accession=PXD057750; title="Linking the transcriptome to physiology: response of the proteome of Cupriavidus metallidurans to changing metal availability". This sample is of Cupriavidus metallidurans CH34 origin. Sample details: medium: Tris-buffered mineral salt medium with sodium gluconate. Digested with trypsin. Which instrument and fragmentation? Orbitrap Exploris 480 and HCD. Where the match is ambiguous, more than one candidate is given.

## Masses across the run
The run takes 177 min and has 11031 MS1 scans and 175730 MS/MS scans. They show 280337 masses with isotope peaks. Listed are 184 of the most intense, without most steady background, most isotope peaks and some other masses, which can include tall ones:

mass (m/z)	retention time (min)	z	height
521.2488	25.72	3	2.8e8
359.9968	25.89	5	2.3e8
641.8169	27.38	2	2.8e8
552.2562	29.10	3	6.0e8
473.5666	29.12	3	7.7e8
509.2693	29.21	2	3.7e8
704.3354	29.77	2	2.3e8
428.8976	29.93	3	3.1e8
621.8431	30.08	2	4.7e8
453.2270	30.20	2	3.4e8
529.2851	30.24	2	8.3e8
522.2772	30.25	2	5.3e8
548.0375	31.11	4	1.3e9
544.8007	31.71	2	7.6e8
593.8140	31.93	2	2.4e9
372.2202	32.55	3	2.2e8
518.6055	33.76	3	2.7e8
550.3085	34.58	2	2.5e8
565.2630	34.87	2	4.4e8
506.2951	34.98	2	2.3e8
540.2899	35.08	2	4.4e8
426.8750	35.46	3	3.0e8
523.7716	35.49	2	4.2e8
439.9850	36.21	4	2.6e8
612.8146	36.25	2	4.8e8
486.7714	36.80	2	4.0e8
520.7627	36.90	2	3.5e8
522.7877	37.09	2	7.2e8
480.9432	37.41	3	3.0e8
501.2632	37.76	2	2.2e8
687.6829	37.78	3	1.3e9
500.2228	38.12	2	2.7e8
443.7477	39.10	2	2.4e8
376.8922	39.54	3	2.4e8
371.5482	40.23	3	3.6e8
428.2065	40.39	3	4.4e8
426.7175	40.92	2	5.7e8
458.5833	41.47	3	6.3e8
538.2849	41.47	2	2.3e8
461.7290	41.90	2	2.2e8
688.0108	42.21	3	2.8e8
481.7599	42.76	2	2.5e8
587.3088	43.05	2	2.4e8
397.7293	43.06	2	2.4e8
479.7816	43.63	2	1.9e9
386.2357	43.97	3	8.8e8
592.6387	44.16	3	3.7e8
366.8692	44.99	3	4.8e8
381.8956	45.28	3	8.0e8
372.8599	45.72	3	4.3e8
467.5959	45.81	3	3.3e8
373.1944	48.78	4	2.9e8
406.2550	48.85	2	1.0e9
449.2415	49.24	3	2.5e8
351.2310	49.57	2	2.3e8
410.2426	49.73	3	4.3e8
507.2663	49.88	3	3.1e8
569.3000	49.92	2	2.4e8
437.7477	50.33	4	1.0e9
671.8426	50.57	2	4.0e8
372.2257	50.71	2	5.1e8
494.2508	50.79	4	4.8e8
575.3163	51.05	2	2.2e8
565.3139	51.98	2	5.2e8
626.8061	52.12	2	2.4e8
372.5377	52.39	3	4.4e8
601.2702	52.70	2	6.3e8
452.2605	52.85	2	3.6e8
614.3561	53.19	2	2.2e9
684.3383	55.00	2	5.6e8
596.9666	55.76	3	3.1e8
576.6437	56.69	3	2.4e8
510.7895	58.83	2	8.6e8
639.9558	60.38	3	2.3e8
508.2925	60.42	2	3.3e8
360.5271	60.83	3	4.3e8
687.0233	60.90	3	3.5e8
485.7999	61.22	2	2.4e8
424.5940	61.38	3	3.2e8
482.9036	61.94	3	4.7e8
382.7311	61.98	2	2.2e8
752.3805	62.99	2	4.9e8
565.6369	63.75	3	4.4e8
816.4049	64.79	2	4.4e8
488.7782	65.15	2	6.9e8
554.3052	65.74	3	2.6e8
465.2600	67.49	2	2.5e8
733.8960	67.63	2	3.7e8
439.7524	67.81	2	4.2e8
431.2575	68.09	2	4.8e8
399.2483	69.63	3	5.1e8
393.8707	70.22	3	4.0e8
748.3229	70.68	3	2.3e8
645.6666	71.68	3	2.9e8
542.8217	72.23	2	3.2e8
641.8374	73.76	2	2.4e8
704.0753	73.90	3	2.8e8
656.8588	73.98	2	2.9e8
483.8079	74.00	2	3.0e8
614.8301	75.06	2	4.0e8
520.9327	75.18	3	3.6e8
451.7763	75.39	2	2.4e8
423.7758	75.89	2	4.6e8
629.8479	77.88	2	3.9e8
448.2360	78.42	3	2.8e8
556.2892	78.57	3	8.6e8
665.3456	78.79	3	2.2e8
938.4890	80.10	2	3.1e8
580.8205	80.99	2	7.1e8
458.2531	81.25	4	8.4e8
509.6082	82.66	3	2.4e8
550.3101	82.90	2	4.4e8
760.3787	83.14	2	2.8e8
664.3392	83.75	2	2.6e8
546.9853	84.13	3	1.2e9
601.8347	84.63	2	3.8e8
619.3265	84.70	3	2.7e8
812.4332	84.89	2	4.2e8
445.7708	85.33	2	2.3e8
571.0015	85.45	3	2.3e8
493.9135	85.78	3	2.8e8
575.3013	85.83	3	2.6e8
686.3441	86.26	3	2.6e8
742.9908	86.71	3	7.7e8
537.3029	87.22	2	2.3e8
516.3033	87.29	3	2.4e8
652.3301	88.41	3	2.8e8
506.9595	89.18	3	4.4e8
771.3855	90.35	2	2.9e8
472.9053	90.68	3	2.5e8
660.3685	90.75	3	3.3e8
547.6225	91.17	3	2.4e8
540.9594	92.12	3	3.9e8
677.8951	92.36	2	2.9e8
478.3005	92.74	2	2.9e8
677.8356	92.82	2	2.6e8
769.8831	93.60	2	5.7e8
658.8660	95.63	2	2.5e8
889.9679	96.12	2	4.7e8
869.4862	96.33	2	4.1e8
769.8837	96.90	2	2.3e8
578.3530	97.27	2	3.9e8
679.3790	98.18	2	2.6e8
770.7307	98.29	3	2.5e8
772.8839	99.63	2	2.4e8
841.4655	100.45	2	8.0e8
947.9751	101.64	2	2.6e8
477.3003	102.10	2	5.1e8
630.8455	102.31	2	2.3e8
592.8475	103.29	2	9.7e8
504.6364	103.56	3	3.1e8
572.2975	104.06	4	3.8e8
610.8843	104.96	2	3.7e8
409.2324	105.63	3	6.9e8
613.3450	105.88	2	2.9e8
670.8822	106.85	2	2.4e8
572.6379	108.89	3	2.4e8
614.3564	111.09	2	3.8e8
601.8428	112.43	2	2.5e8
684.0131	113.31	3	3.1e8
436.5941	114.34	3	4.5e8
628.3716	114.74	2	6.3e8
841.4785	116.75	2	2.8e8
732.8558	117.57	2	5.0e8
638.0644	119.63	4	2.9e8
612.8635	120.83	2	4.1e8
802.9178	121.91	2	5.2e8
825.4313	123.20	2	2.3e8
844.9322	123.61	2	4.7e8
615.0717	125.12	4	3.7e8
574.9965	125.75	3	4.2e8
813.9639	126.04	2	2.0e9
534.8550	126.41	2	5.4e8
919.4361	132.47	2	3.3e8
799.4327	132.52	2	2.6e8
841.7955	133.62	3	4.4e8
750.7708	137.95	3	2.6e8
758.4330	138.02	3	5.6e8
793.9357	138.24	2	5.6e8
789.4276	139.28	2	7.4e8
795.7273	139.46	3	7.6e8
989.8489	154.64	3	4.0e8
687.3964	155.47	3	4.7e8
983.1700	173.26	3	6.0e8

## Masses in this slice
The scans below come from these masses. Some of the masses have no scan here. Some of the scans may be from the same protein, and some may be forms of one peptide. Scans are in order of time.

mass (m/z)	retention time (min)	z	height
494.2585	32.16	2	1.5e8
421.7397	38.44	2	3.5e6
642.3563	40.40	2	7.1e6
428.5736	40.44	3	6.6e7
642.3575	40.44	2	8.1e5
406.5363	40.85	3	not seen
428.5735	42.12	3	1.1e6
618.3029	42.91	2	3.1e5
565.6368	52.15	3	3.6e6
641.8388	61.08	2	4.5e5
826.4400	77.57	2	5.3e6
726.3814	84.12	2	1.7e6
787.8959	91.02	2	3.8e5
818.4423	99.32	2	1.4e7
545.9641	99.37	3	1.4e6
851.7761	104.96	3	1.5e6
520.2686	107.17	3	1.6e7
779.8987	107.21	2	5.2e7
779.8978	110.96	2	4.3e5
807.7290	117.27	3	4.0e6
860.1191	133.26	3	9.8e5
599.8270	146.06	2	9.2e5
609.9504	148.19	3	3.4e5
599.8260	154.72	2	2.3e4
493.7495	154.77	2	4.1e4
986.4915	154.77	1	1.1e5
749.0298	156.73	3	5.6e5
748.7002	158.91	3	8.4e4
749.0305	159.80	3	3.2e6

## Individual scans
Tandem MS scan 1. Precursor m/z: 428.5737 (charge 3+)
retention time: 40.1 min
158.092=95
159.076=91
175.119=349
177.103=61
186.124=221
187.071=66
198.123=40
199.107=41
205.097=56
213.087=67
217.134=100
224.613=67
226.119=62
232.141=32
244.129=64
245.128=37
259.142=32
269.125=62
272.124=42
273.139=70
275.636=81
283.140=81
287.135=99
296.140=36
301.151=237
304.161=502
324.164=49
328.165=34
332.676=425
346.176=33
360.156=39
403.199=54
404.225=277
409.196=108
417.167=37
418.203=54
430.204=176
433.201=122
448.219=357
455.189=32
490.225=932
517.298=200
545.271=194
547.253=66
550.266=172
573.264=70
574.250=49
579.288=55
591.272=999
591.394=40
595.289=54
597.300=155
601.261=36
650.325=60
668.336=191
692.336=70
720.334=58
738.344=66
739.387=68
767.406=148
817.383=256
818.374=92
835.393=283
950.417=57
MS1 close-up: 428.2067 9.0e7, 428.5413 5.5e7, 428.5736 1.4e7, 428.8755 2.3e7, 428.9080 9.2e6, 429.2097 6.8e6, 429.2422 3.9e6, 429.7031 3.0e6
Matched peaks:
175.119,y1
232.141,y2
404.225,y4
597.300,b5
668.336,b6
767.406,b7
158.092,y1-NH3
579.288,b5-H2O
650.325,b6-H2O
Putative peptide: EVRPDAVIATGR
How sure: strong

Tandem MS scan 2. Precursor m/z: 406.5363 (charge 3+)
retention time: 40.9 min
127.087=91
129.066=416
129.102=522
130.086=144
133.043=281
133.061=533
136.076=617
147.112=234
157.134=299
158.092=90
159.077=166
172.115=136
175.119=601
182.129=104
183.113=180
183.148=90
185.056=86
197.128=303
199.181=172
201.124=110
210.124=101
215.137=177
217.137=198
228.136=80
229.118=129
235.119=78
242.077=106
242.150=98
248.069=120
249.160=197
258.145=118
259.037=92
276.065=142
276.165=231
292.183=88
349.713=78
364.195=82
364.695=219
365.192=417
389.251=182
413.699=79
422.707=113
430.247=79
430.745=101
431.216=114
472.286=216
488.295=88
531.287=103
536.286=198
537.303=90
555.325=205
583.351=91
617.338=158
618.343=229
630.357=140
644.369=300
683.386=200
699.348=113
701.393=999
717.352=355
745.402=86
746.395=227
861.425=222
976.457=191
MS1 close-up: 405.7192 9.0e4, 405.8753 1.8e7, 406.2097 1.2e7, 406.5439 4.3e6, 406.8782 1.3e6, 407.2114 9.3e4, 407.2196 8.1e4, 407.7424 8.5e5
Matched peaks:
175.119,y1
276.165,y2
389.251,y3
472.286,y4
644.369,y6
701.393,y7
861.425,y8
431.216,y8++
976.457,y9
129.066,b2
242.150,b3
158.092,y1-NH3
228.136,y4-NH3++
555.325,y5-H2O
683.386,y7-H2O
422.707,y8-NH3++
133.043,imm. C(cam)
Putative peptide: GALDC(+57.02)GATT(-18.01)ITR
How sure: strong

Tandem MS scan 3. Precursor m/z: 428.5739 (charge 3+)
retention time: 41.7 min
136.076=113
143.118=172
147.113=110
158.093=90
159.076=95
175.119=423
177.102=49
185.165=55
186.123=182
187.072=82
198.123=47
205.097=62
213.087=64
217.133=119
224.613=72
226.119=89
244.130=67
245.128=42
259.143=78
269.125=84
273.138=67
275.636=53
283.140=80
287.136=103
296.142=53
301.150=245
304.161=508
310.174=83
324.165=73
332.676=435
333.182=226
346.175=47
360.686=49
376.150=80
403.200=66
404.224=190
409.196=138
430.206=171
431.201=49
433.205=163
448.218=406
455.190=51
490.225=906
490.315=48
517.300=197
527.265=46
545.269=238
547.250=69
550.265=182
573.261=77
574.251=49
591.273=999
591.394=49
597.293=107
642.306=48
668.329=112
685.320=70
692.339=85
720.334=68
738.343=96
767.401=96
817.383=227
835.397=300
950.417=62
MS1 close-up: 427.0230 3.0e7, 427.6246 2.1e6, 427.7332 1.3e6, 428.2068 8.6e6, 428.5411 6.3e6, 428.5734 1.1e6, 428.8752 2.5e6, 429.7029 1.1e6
Same precursor as scan 1, but 2 min later. Shared peaks include that scan's b5, b6, b7, y1 and y4.
Matched peaks:
175.119,y1
333.182,y3
404.224,y4
517.300,y5
597.293,b5
668.329,b6
767.401,b7
158.093,y1-NH3
Putative peptide: EVRPDAVIATGR
How sure: moderate

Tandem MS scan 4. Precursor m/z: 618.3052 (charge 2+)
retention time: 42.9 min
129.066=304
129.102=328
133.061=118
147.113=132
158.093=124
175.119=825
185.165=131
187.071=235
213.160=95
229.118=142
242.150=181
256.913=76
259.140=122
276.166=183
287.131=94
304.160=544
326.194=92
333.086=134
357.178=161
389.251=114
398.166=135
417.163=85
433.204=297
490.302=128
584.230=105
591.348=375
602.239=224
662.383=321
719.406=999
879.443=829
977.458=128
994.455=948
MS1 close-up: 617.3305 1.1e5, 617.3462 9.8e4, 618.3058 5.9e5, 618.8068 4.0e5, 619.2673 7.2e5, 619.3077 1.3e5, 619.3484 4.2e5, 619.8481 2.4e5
Relative to scan 2, this peptide measures about 18.01 Da heavier. The peaks in common include that scan's b2, b3, y1, y2 and y3. Shifted by that mass: scan 2's y4 to 490.302, y6 to 662.383, y7 to 719.406, y8 to 879.443, y9 to 994.455.
Matched peaks:
175.119,y1
276.166,y2
389.251,y3
490.302,y4
591.348,y5
662.383,y6
719.406,y7
879.443,y8
994.455,y9
129.066,b2
242.150,b3
357.178,b4
158.093,y1-NH3
259.140,y2-NH3
229.118,internal LD
333.086,internal DC(+57.02)G
Putative peptide: GALDC(+57.02)GATTITR
How sure: very strong

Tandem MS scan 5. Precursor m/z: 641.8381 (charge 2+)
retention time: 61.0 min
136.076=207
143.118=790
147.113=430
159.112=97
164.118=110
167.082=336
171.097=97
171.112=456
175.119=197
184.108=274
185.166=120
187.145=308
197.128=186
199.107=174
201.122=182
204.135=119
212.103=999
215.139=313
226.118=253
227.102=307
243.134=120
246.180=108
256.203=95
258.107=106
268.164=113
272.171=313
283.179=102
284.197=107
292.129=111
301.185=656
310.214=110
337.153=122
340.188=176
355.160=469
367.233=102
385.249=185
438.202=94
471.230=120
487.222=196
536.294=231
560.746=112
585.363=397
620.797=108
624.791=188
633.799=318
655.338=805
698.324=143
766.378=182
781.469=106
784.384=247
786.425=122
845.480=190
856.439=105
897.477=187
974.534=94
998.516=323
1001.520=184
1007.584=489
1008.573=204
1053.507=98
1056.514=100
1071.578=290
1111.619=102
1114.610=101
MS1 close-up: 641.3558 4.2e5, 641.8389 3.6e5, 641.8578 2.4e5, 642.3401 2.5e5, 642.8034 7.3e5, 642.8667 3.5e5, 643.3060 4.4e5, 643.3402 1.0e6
Matched peaks:
147.113,y1
246.180,y2
585.363,y5
845.480,y7
974.534,y8
1071.578,y9
536.294,y9++
212.103,b2
438.202,b4
698.324,b6
1007.584,y9-CH4SO
292.129,b3-NH3
184.108,a2
340.188,internal PEI
487.222,internal PEIM(+15.99)
Putative peptide: PNPEIM(+15.99)PELVK
How sure: very strong

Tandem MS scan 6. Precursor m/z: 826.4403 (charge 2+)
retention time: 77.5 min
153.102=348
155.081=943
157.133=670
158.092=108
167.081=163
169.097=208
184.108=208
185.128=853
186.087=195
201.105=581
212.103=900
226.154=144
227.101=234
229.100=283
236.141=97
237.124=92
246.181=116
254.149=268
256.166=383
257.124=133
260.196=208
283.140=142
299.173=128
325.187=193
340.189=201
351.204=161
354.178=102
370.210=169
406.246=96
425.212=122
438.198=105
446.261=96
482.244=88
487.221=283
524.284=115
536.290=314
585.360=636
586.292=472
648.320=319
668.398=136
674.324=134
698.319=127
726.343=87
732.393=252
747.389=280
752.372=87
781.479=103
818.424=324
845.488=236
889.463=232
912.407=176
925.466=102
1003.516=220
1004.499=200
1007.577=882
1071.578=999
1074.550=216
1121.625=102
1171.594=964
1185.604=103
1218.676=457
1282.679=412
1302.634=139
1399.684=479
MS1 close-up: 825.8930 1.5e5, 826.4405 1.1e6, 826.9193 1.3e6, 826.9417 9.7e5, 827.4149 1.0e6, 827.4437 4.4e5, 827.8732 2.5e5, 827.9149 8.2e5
Compared with scan 5, this peptide measures about 369.20 Da heavier. The peaks in common include scan 5's y2, y5, y7, y9 and y9++.
Matched peaks:
246.181,y2
585.360,y5
732.393,y6
845.488,y7
1071.578,y9
536.290,y9++
1185.604,y10
1282.679,y11
185.128,b2
256.166,b3
370.210,b4
668.398,y6-CH4SO
781.479,y7-CH4SO
1007.577,y9-CH4SO
1121.625,y10-CH4SO
1218.676,y11-CH4SO
1003.516,b10-CH4SO
157.133,a2
283.140,internal ANP
299.173,internal LAN
340.189,internal PEI
438.198,internal PNPE
487.221,internal PEIM(+15.99)
698.319,internal PNPEIM(+15.99)
Putative peptide: ALANPNPEIM(+15.99)PELVK
How sure: very strong

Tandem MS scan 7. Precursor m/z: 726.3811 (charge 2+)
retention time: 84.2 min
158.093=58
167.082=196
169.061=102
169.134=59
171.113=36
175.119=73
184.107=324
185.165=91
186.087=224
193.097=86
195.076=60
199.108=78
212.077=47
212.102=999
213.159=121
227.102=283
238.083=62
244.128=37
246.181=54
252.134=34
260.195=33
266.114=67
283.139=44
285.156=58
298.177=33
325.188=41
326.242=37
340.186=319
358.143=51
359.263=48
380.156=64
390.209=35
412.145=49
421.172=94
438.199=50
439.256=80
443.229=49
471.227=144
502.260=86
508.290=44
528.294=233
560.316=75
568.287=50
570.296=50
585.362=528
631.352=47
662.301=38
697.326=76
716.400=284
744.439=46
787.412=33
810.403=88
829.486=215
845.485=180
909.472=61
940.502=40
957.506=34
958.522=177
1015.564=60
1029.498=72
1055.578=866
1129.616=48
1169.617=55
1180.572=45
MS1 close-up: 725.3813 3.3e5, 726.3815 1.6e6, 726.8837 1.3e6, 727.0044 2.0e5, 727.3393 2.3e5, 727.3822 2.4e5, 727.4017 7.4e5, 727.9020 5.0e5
Matched peaks:
246.181,y2
359.263,y3
585.362,y5
716.400,y6
829.486,y7
958.522,y8
1055.578,y9
528.294,y9++
1169.617,y10
186.087,b2
283.139,b3
940.502,y8-H2O
169.061,b2-NH3
266.114,b3-NH3
380.156,b4-NH3
158.093,a2
340.186,internal PEI
358.143,internal MPE
438.199,internal PNPE
439.256,internal PELV
471.227,internal PEIM
697.326,internal PEIMPE
Putative peptide: ANPNPEIMPELVK
How sure: very strong

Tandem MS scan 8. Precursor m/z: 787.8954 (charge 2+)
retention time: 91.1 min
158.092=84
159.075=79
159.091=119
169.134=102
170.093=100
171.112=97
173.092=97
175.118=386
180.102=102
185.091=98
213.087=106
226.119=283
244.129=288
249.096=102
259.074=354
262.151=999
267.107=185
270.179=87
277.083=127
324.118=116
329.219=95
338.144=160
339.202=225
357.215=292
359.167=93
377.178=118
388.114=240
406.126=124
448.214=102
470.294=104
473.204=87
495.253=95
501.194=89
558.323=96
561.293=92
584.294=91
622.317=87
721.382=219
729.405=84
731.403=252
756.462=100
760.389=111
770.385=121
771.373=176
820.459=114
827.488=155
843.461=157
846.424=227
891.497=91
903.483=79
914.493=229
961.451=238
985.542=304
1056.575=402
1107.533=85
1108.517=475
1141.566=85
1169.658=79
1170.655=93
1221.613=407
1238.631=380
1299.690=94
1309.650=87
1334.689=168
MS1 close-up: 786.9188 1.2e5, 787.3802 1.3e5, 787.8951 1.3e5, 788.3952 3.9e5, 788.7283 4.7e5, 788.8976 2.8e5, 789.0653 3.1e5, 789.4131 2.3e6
Matched peaks:
175.118,y1
843.461,y8
914.493,y9
985.542,y10
1056.575,y11
1169.658,y12
277.083,b2
406.126,b3
158.092,y1-NH3
213.087,b2-CH4SO
259.074,b2-H2O
388.114,b3-H2O
501.194,b4-H2O
1170.655,y12 isotope
Putative peptide: EM(+15.99)EIAAANAVAELAR
How sure: very strong

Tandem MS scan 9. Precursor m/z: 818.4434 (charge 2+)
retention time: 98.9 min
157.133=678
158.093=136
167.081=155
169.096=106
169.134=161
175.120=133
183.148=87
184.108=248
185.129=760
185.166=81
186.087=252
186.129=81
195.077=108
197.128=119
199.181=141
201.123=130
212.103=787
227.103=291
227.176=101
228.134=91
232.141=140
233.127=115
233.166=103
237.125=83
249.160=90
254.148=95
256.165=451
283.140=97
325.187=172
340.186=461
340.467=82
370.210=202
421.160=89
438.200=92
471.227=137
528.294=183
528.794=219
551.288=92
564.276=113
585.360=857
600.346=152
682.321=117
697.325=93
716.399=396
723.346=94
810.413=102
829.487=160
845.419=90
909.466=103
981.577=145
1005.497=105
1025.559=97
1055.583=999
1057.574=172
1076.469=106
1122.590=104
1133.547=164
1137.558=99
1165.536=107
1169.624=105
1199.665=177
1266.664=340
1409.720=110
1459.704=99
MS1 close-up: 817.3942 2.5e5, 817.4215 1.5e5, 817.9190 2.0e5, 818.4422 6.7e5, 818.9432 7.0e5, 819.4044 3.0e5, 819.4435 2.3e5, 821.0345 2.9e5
Against scan 6, this peptide measures about 15.99 Da lighter. Recurring here: that scan's b2, b3, b4 and y5. Shifted by that mass, divided by the ion's charge: that scan's y6 to 716.399, y7 to 829.487, y9 to 1055.583, y9++ to 528.294, y10 to 1169.624.
Matched peaks:
585.360,y5
716.399,y6
829.487,y7
1055.583,y9
528.294,y9++
1169.624,y10
1266.664,y11
185.129,b2
256.165,b3
370.210,b4
564.276,b6-NH3
157.133,a2
158.093,internal AN-CO
184.108,internal NP-CO
186.087,internal AN
212.103,internal NP
227.103,internal PE
283.140,internal ANP
340.186,internal PEI
438.200,internal PNPE
471.227,internal PEIM
682.321,internal PNPEIM
697.325,internal PEIMPE
528.794,y9++ isotope
Putative peptide: ALANPNPEIMPELVK
How sure: very strong

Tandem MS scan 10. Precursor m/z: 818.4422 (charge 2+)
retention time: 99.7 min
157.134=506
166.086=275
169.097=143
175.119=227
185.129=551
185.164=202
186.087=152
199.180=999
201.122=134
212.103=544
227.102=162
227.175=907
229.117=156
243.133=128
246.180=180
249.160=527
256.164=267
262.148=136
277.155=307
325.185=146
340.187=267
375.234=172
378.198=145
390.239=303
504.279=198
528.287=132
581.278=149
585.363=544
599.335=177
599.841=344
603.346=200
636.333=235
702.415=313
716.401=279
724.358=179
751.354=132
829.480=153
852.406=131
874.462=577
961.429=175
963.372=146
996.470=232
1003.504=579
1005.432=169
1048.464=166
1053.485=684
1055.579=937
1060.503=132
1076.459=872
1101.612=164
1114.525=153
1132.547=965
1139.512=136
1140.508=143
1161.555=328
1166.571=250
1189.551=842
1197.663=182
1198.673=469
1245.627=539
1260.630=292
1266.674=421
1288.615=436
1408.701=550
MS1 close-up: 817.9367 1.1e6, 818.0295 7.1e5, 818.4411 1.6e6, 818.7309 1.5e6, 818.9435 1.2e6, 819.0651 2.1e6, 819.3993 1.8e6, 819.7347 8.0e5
The same precursor as scan 9. Shared peaks include that scan's b2, b3, y5, y6, y7, y9, y9++ and y11.
Matched peaks:
246.180,y2
585.363,y5
716.401,y6
829.480,y7
1055.579,y9
528.287,y9++
1266.674,y11
185.129,b2
256.164,b3
157.134,a2
Putative peptide: ALANPNPEIMPELVK
How sure: very strong
Probably co-isolated: IIYLEEGDVVEISR/2 at m/z 817.94, with y1 175.119, b2 227.175, y3 375.234, b3 390.239, y4 504.279, y5 603.346, y6 702.415, y8 874.462, y9 1003.504, y10 1132.547, y11 1245.627, b11 1260.630, y12 1408.701

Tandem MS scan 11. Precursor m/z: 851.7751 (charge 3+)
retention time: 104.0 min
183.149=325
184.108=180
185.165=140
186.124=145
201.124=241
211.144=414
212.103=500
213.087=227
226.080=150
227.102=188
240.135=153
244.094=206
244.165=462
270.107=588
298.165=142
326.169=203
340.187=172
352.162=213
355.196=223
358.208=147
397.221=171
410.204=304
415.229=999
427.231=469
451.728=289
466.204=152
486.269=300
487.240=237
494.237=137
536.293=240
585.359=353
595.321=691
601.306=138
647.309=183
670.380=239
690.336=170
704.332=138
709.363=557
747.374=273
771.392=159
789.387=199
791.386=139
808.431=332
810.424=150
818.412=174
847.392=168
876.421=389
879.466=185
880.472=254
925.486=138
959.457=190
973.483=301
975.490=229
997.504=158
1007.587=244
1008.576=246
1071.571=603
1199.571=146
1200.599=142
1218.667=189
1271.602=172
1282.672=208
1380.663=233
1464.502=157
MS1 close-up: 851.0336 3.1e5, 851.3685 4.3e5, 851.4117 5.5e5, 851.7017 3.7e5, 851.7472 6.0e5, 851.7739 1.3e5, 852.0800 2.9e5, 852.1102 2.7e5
Matched peaks:
585.359,y5
1071.571,y9
536.293,y9++
1282.672,y11
451.728,b8++
973.483,b9
487.240,b9++
1218.667,y11-CH4SO
690.336,y12-NH3++
Putative peptide: MADKPLVM(+15.99)ALANPNPEIM(+15.99)PELVK
How sure: very weak
Runners-up: M(+15.99)ADKPLVMALANPNPEIM(+15.99)PELVK - very weak
Too few site-determining ions to place the modification firmly.

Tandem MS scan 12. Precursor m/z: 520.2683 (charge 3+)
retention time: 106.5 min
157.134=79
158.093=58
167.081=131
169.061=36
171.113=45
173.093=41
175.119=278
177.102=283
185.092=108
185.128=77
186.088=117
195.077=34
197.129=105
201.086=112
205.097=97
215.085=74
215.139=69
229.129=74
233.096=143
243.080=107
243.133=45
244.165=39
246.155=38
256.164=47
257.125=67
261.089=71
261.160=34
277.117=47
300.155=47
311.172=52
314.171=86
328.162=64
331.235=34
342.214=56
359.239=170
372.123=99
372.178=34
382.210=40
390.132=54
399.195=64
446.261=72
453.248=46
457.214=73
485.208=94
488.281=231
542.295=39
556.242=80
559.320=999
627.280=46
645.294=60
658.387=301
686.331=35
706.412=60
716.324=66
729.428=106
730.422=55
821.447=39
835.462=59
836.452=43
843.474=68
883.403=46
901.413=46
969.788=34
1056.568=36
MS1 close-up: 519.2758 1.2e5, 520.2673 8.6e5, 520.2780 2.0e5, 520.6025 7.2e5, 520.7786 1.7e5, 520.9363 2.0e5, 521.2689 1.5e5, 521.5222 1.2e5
Against scan 8, this peptide measures about 15.99 Da lighter. The peaks in common include that scan's y1, y8 and y11. Shifted by that mass: scan 8's b2 to 261.089, b3 to 390.132.
Matched peaks:
175.119,y1
246.155,y2
359.239,y3
488.281,y4
559.320,y5
658.387,y6
729.428,y7
843.474,y8
1056.568,y11
261.089,b2
390.132,b3
645.294,b6
716.324,b7
901.413,b9
158.093,y1-NH3
229.129,y2-NH3
342.214,y3-NH3
542.295,y5-NH3
243.080,b2-H2O
372.123,b3-H2O
485.208,b4-H2O
556.242,b5-H2O
627.280,b6-H2O
883.403,b9-H2O
233.096,a2
157.134,internal IA-CO
171.113,internal AV
173.093,internal AE-CO
185.128,internal IA
186.088,internal AN
201.086,internal AE
215.139,internal EI-CO
243.133,internal EI
256.164,internal IAA
257.125,internal AAN
300.155,internal VAE
314.171,internal EIA
328.162,internal AAAN
Putative peptide: EMEIAAANAVAELAR
How sure: very strong

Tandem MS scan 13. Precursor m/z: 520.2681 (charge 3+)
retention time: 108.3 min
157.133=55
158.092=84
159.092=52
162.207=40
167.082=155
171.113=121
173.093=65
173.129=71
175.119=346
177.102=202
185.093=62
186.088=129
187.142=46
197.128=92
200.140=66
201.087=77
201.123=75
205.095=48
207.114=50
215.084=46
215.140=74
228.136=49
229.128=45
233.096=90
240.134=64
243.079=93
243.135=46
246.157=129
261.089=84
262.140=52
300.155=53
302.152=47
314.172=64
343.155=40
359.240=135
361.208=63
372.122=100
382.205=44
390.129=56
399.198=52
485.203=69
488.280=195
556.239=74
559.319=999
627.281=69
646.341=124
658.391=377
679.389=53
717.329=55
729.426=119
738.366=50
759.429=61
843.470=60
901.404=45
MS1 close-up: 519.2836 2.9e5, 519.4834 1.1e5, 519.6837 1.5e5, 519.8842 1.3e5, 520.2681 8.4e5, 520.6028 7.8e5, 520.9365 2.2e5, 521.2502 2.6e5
The same precursor as scan 12, but 2 min later. Shared peaks include that scan's y1, y2, y3, y4, y5, y6, y7 and y8.
Matched peaks:
175.119,y1
246.157,y2
359.240,y3
488.280,y4
559.319,y5
658.391,y6
729.426,y7
843.470,y8
261.089,b2
390.129,b3
901.404,b9
158.092,y1-NH3
229.128,y2-NH3
243.079,b2-H2O
372.122,b3-H2O
485.203,b4-H2O
556.239,b5-H2O
627.281,b6-H2O
233.096,a2
171.113,internal AV
173.093,internal AE-CO
186.088,internal AN
201.087,internal AE
215.140,internal EI-CO
243.135,internal EI
300.155,internal VAE
314.172,internal EIA
Putative peptide: EMEIAAANAVAELAR
How sure: very strong

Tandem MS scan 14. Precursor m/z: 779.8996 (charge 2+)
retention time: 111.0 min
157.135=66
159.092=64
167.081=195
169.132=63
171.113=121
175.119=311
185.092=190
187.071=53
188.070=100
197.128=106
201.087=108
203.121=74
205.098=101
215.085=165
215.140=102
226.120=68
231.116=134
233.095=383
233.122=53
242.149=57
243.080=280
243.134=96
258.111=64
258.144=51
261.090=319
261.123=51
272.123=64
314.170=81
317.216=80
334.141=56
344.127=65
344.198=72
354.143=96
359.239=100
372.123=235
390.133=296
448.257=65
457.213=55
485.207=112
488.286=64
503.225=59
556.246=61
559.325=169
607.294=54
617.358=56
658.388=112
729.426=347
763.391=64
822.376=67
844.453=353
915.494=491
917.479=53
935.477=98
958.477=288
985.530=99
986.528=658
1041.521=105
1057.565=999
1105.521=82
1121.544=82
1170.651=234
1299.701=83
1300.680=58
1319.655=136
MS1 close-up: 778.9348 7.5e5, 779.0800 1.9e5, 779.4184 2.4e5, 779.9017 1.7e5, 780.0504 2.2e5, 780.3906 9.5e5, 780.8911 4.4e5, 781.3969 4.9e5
Same neutral mass as scan 12, at another charge, but 4 min later. The peaks in common include scan 12's b2, b3, y1, y3, y4, y5, y6 and y7.
Matched peaks:
175.119,y1
359.239,y3
488.286,y4
559.325,y5
658.388,y6
729.426,y7
985.530,y10
261.090,b2
390.133,b3
503.225,b4
243.080,b2-H2O
372.123,b3-H2O
485.207,b4-H2O
556.246,b5-H2O
233.095,a2
242.149,internal AVA
314.170,internal EIA
Putative peptide: EMEIAAANAVAELAR
How sure: very strong

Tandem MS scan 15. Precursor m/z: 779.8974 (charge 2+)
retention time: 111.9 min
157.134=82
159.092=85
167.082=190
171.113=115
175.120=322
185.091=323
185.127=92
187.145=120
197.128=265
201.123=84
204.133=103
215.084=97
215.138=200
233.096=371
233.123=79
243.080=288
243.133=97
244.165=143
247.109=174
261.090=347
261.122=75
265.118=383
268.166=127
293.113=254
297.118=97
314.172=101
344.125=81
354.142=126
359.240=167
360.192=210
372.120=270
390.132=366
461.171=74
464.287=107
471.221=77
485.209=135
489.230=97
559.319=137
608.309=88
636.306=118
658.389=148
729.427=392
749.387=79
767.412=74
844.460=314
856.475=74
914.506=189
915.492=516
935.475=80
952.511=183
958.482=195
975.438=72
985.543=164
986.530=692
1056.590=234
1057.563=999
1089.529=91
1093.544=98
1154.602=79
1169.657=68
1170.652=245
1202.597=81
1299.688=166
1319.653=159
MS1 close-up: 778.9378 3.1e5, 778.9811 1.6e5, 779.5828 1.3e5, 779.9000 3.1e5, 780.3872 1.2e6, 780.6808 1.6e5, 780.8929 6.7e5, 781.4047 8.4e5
The same neutral mass as scan 13, at another charge, but 4 min later. Shared peaks include that scan's b2, b3, y1, y3, y5, y6 and y7.
Matched peaks:
175.120,y1
359.240,y3
559.319,y5
658.389,y6
729.427,y7
914.506,y9
985.543,y10
1056.590,y11
1169.657,y12
261.090,b2
390.132,b3
243.080,b2-H2O
372.120,b3-H2O
485.209,b4-H2O
233.096,a2
314.172,internal EIA
Putative peptide: EMEIAAANAVAELAR
How sure: very strong

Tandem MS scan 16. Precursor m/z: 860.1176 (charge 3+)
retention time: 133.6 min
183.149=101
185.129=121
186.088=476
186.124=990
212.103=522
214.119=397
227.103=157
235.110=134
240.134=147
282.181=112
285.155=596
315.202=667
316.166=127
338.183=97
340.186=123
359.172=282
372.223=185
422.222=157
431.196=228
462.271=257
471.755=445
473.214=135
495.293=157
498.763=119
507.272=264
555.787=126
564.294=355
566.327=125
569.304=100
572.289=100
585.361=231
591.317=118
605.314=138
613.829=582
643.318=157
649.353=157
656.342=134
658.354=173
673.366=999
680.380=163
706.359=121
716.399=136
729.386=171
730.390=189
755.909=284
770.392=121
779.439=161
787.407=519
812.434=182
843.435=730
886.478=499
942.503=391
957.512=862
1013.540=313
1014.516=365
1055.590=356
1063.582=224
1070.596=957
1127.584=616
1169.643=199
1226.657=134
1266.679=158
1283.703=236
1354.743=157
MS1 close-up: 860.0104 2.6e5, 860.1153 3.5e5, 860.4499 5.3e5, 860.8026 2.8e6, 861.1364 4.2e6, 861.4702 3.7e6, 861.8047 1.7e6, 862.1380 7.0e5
Matched peaks:
585.361,y5
716.399,y6
1055.590,y9
1169.643,y10
1266.679,y11
812.434,b7
1014.516,b9
1127.584,b10
564.294,b10++
498.763,b9-H2O++
555.787,b10-NH3++
591.317,b11-NH3++
Putative peptide: MADK(+57.02)PLVMALANPNPEIMPELVK
How sure: very weak

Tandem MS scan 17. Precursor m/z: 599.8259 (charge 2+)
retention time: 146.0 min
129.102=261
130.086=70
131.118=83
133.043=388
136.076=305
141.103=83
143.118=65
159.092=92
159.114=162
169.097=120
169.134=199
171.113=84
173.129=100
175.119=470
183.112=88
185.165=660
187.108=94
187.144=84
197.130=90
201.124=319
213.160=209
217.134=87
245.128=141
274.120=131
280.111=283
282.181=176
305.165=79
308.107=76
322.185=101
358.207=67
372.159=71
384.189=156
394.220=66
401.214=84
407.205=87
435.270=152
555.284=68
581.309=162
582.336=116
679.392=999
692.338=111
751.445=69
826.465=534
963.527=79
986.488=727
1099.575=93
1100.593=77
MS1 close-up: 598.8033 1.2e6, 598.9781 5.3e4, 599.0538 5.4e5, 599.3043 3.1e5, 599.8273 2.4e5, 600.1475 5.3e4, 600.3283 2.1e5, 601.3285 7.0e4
Matched peaks:
175.119,y1
322.185,y2
435.270,y3
582.336,y4
679.392,y5
826.465,y6
986.488,y7
1099.575,y8
213.160,b2
305.165,y2-NH3
185.165,a2
217.134,internal FP-CO
245.128,internal FP
274.120,internal LC(+57.02)
280.111,internal C(+57.02)F-CO
308.107,internal C(+57.02)F
133.043,imm. C(cam)
Putative peptide: VLC(+57.02)FPFIFR
How sure: very strong

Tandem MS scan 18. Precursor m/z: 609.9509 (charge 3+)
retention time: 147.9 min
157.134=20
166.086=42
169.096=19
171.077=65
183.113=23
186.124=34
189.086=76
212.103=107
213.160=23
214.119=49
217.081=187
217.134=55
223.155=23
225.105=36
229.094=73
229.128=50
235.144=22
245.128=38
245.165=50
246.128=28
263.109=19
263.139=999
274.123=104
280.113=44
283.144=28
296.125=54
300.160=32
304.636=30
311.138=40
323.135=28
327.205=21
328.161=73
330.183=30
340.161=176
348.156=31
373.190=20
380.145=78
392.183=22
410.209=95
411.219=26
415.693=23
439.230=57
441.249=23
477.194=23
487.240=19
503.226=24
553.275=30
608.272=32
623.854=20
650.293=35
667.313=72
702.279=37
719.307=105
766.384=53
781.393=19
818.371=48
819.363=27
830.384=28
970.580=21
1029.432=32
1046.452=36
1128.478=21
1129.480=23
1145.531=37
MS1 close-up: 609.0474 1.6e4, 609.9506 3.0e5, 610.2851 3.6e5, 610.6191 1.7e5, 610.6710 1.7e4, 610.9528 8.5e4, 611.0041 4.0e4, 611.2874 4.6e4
Matched peaks:
166.086,y1
263.139,y2
410.209,y3
217.081,b2
380.145,b3
477.194,b4
719.307,b6
818.371,b7
1046.452,b9
1145.531,b10
245.128,y2-H2O
702.279,b6-NH3
1029.432,b9-NH3
1128.478,b10-NH3
189.086,a2
186.124,internal VN-CO
212.103,internal PN
213.160,internal VL
214.119,internal VN
229.094,internal NN
246.128,internal LC(+57.02)-CO
274.123,internal LC(+57.02)
327.205,internal NVL
328.161,internal VNN
340.161,internal PNQ
373.190,internal VLC(+57.02)
439.230,internal PNQV
441.249,internal NNVL
503.226,internal YPNQ
553.275,internal PNQVN
667.313,internal PNQVNN
1129.480,b10-NH3 isotope
Putative peptide: TDYPNQVNNVLC(+57.02)FPF
How sure: very strong

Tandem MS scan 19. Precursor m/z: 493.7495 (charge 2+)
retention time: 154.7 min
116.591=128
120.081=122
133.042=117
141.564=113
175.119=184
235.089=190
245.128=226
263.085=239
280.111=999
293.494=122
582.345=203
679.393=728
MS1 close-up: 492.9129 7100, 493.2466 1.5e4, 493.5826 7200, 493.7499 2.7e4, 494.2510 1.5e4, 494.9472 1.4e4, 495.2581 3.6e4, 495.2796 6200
Relative to scan 17, the neutral mass is about 212.15 Da lighter. The peaks in common include that scan's y1, y4 and y5.
Matched peaks:
175.119,y1
582.345,y4
679.393,y5
133.042,a1
280.111,a2
245.128,internal FP
120.081,imm. F
Putative peptide: C(+57.02)FPFIFR
How sure: strong

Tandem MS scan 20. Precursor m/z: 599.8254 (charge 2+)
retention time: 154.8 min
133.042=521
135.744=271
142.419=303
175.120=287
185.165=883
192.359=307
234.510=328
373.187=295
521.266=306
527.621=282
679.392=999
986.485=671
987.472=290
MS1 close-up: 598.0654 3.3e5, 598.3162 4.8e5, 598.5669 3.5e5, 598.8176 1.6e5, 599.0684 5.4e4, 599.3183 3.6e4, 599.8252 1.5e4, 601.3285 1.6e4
The same precursor as scan 17, but 9 min later. Shared peaks include that scan's y1, y5 and y7.
Matched peaks:
175.120,y1
679.392,y5
986.485,y7
373.187,b3
185.165,a2
133.042,imm. C(cam)
Putative peptide: VLC(+57.02)FPFIFR
How sure: very strong

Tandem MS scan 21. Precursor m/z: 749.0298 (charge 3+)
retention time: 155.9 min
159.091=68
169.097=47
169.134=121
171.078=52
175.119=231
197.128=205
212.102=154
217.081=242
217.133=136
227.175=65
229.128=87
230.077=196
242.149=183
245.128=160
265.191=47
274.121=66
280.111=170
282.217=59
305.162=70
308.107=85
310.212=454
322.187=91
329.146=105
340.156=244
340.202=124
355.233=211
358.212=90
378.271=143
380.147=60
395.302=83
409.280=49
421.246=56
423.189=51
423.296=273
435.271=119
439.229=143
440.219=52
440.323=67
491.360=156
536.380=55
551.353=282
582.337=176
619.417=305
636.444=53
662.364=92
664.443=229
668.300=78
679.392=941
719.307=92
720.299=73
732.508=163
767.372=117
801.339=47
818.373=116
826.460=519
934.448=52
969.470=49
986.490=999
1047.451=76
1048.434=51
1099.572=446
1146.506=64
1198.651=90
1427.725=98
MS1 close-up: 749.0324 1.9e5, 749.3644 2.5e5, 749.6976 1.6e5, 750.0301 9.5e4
Matched peaks:
175.119,y1
322.187,y2
435.271,y3
582.337,y4
679.392,y5
340.202,y5++
826.460,y6
986.490,y7
1099.572,y8
1198.651,y9
1427.725,y11
217.081,b2
380.147,b3
719.307,b6
818.373,b7
1047.451,b9
1146.506,b10
305.162,y2-NH3
662.364,y5-NH3
969.470,y7-NH3
801.339,b7-NH3
212.102,internal PN
217.133,internal FP-CO
230.077,internal N(+0.98)N
245.128,internal FP
274.121,internal LC(+57.02)
280.111,internal C(+57.02)F-CO
308.107,internal C(+57.02)F
329.146,internal VN(+0.98)N
358.212,internal PFI
439.229,internal PNQV
668.300,internal PNQVN(+0.98)N
Putative peptide: TDYPNQVN(+0.98)NVLC(+57.02)FPFIFR
How sure: weak
Runners-up: TDYPNQVNN(+0.98)VLC(+57.02)FPFIFR - weak
Too few site-determining ions to place the modification firmly.

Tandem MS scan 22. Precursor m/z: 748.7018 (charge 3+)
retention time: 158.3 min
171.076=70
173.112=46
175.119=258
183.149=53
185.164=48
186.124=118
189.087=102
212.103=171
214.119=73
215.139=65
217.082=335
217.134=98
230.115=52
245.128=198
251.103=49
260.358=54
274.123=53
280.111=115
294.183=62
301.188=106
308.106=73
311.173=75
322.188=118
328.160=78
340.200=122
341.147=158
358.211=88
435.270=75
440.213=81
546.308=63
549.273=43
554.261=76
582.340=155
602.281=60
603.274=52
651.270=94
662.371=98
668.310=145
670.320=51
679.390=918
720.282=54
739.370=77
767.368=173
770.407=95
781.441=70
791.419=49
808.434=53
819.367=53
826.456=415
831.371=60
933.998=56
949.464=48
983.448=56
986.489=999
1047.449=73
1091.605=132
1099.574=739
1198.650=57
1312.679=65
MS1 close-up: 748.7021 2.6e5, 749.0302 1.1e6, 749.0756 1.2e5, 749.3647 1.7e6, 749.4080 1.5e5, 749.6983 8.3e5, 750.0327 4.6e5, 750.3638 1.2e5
Relative to scan 18, this peptide measures about 416.25 Da heavier. Recurring here: scan 18's b2. Shifted by that mass: scan 18's y1 to 582.340 (y4 here), y2 to 679.390 (y5 here), y3 to 826.456 (y6 here).
Matched peaks:
175.119,y1
322.188,y2
435.270,y3
582.340,y4
679.390,y5
340.200,y5++
826.456,y6
986.489,y7
1099.574,y8
1198.650,y9
1312.679,y10
217.082,b2
662.371,y5-NH3
189.087,a2
186.124,internal VN-CO
212.103,internal PN
214.119,internal VN
217.134,internal FP-CO
245.128,internal FP
274.123,internal LC(+57.02)
280.111,internal C(+57.02)F-CO
308.106,internal C(+57.02)F
328.160,internal VNN
358.211,internal PFI
Putative peptide: TDYPNQVNNVLC(+57.02)FPFIFR
How sure: very strong

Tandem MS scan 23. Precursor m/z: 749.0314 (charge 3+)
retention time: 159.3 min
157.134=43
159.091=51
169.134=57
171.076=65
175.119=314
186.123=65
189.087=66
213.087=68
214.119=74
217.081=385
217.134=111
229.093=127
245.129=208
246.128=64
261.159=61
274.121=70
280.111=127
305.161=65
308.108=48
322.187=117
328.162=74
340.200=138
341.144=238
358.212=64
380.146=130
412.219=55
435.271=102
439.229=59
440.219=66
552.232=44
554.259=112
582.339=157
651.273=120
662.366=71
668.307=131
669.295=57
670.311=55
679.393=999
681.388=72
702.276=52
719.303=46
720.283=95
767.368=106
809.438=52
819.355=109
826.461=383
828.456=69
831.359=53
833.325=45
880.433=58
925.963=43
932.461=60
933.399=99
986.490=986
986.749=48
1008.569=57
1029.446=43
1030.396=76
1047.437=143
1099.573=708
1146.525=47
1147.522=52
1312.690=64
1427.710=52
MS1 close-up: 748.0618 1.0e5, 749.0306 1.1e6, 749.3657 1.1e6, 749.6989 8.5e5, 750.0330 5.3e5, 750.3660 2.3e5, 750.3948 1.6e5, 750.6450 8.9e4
Against scan 22, this peptide measures about 0.99 Da heavier. Shared peaks include scan 22's y3, y4, y5, y5++, y6, y7, y8 and y10.
Matched peaks:
175.119,y1
322.187,y2
435.271,y3
582.339,y4
679.393,y5
340.200,y5++
826.461,y6
986.490,y7
1099.573,y8
1312.690,y10
217.081,b2
380.146,b3
720.283,b6
819.355,b7
933.399,b8
1047.437,b9
305.161,y2-NH3
662.366,y5-NH3
809.438,y6-NH3
702.276,b6-H2O
189.087,a2
186.123,internal VN-CO
213.087,internal PN(+0.98)
214.119,internal VN
217.134,internal FP-CO
229.093,internal NN
245.129,internal FP
246.128,internal LC(+57.02)-CO
261.159,internal FI
274.121,internal LC(+57.02)
280.111,internal C(+57.02)F-CO
308.108,internal C(+57.02)F
328.162,internal VNN
341.144,internal PN(+0.98)Q
358.212,internal PFI
554.259,internal PN(+0.98)QVN
Putative peptide: TDYPN(+0.98)QVNNVLC(+57.02)FPFIFR
How sure: weak
Runners-up: TDYPNQVN(+0.98)NVLC(+57.02)FPFIFR - very weak; TDYPNQ(+0.98)VNNVLC(+57.02)FPFIFR - very weak
Too few site-determining ions to place the modification firmly.

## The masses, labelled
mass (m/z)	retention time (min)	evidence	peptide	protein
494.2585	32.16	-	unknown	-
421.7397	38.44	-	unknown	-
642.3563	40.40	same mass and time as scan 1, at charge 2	EVRPDAVIATGR	maeB1
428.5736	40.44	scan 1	EVRPDAVIATGR	maeB1
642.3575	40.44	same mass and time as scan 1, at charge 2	EVRPDAVIATGR	maeB1
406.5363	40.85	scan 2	GALDC(+57.02)GATT(-18.01)ITR	maeB1
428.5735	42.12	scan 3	EVRPDAVIATGR (uncertain)	maeB1, if the peptide is right
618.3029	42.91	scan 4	GALDC(+57.02)GATTITR	maeB1
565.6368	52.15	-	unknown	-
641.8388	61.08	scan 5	PNPEIM(+15.99)PELVK	maeB1
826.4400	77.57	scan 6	ALANPNPEIM(+15.99)PELVK	maeB1
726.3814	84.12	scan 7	ANPNPEIMPELVK	maeB1
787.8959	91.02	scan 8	EM(+15.99)EIAAANAVAELAR	maeB1
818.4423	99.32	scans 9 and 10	ALANPNPEIMPELVK	maeB1
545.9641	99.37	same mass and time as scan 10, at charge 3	ALANPNPEIMPELVK	maeB1
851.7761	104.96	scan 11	MADKPLVM(+15.99)ALANPNPEIM(+15.99)PELVK (only a guess)	maeB1, if the peptide is right
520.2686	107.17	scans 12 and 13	EMEIAAANAVAELAR	maeB1
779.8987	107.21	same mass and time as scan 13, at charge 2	EMEIAAANAVAELAR	maeB1
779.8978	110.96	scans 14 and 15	EMEIAAANAVAELAR	maeB1
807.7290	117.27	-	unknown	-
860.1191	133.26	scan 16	MADK(+57.02)PLVMALANPNPEIMPELVK (only a guess)	maeB1, if the peptide is right
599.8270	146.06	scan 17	VLC(+57.02)FPFIFR	maeB1
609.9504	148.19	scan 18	TDYPNQVNNVLC(+57.02)FPF	maeB1
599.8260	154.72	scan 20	VLC(+57.02)FPFIFR	maeB1
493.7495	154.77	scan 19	C(+57.02)FPFIFR	maeB1
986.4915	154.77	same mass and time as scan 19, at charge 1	C(+57.02)FPFIFR	maeB1
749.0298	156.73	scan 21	TDYPNQVN(+0.98)NVLC(+57.02)FPFIFR (site uncertain)	maeB1
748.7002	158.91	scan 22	TDYPNQVNNVLC(+57.02)FPFIFR	maeB1
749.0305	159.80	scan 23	TDYPN(+0.98)QVNNVLC(+57.02)FPFIFR (site uncertain)	maeB1

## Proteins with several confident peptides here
- Scans 1, 2, 4, 5, 6, 7, 8, 9, 10, 12, 13, 14, 15, 17, 18, 19, 20, 21, 22 and 23: 10 peptides of Fused malic enzyme oxidoreductase phosphotransacetylase (maeB1, Q1LIV8). These scans cover residues 387-458 of its 861 residues. Scans 3, 11 and 16 may belong here too.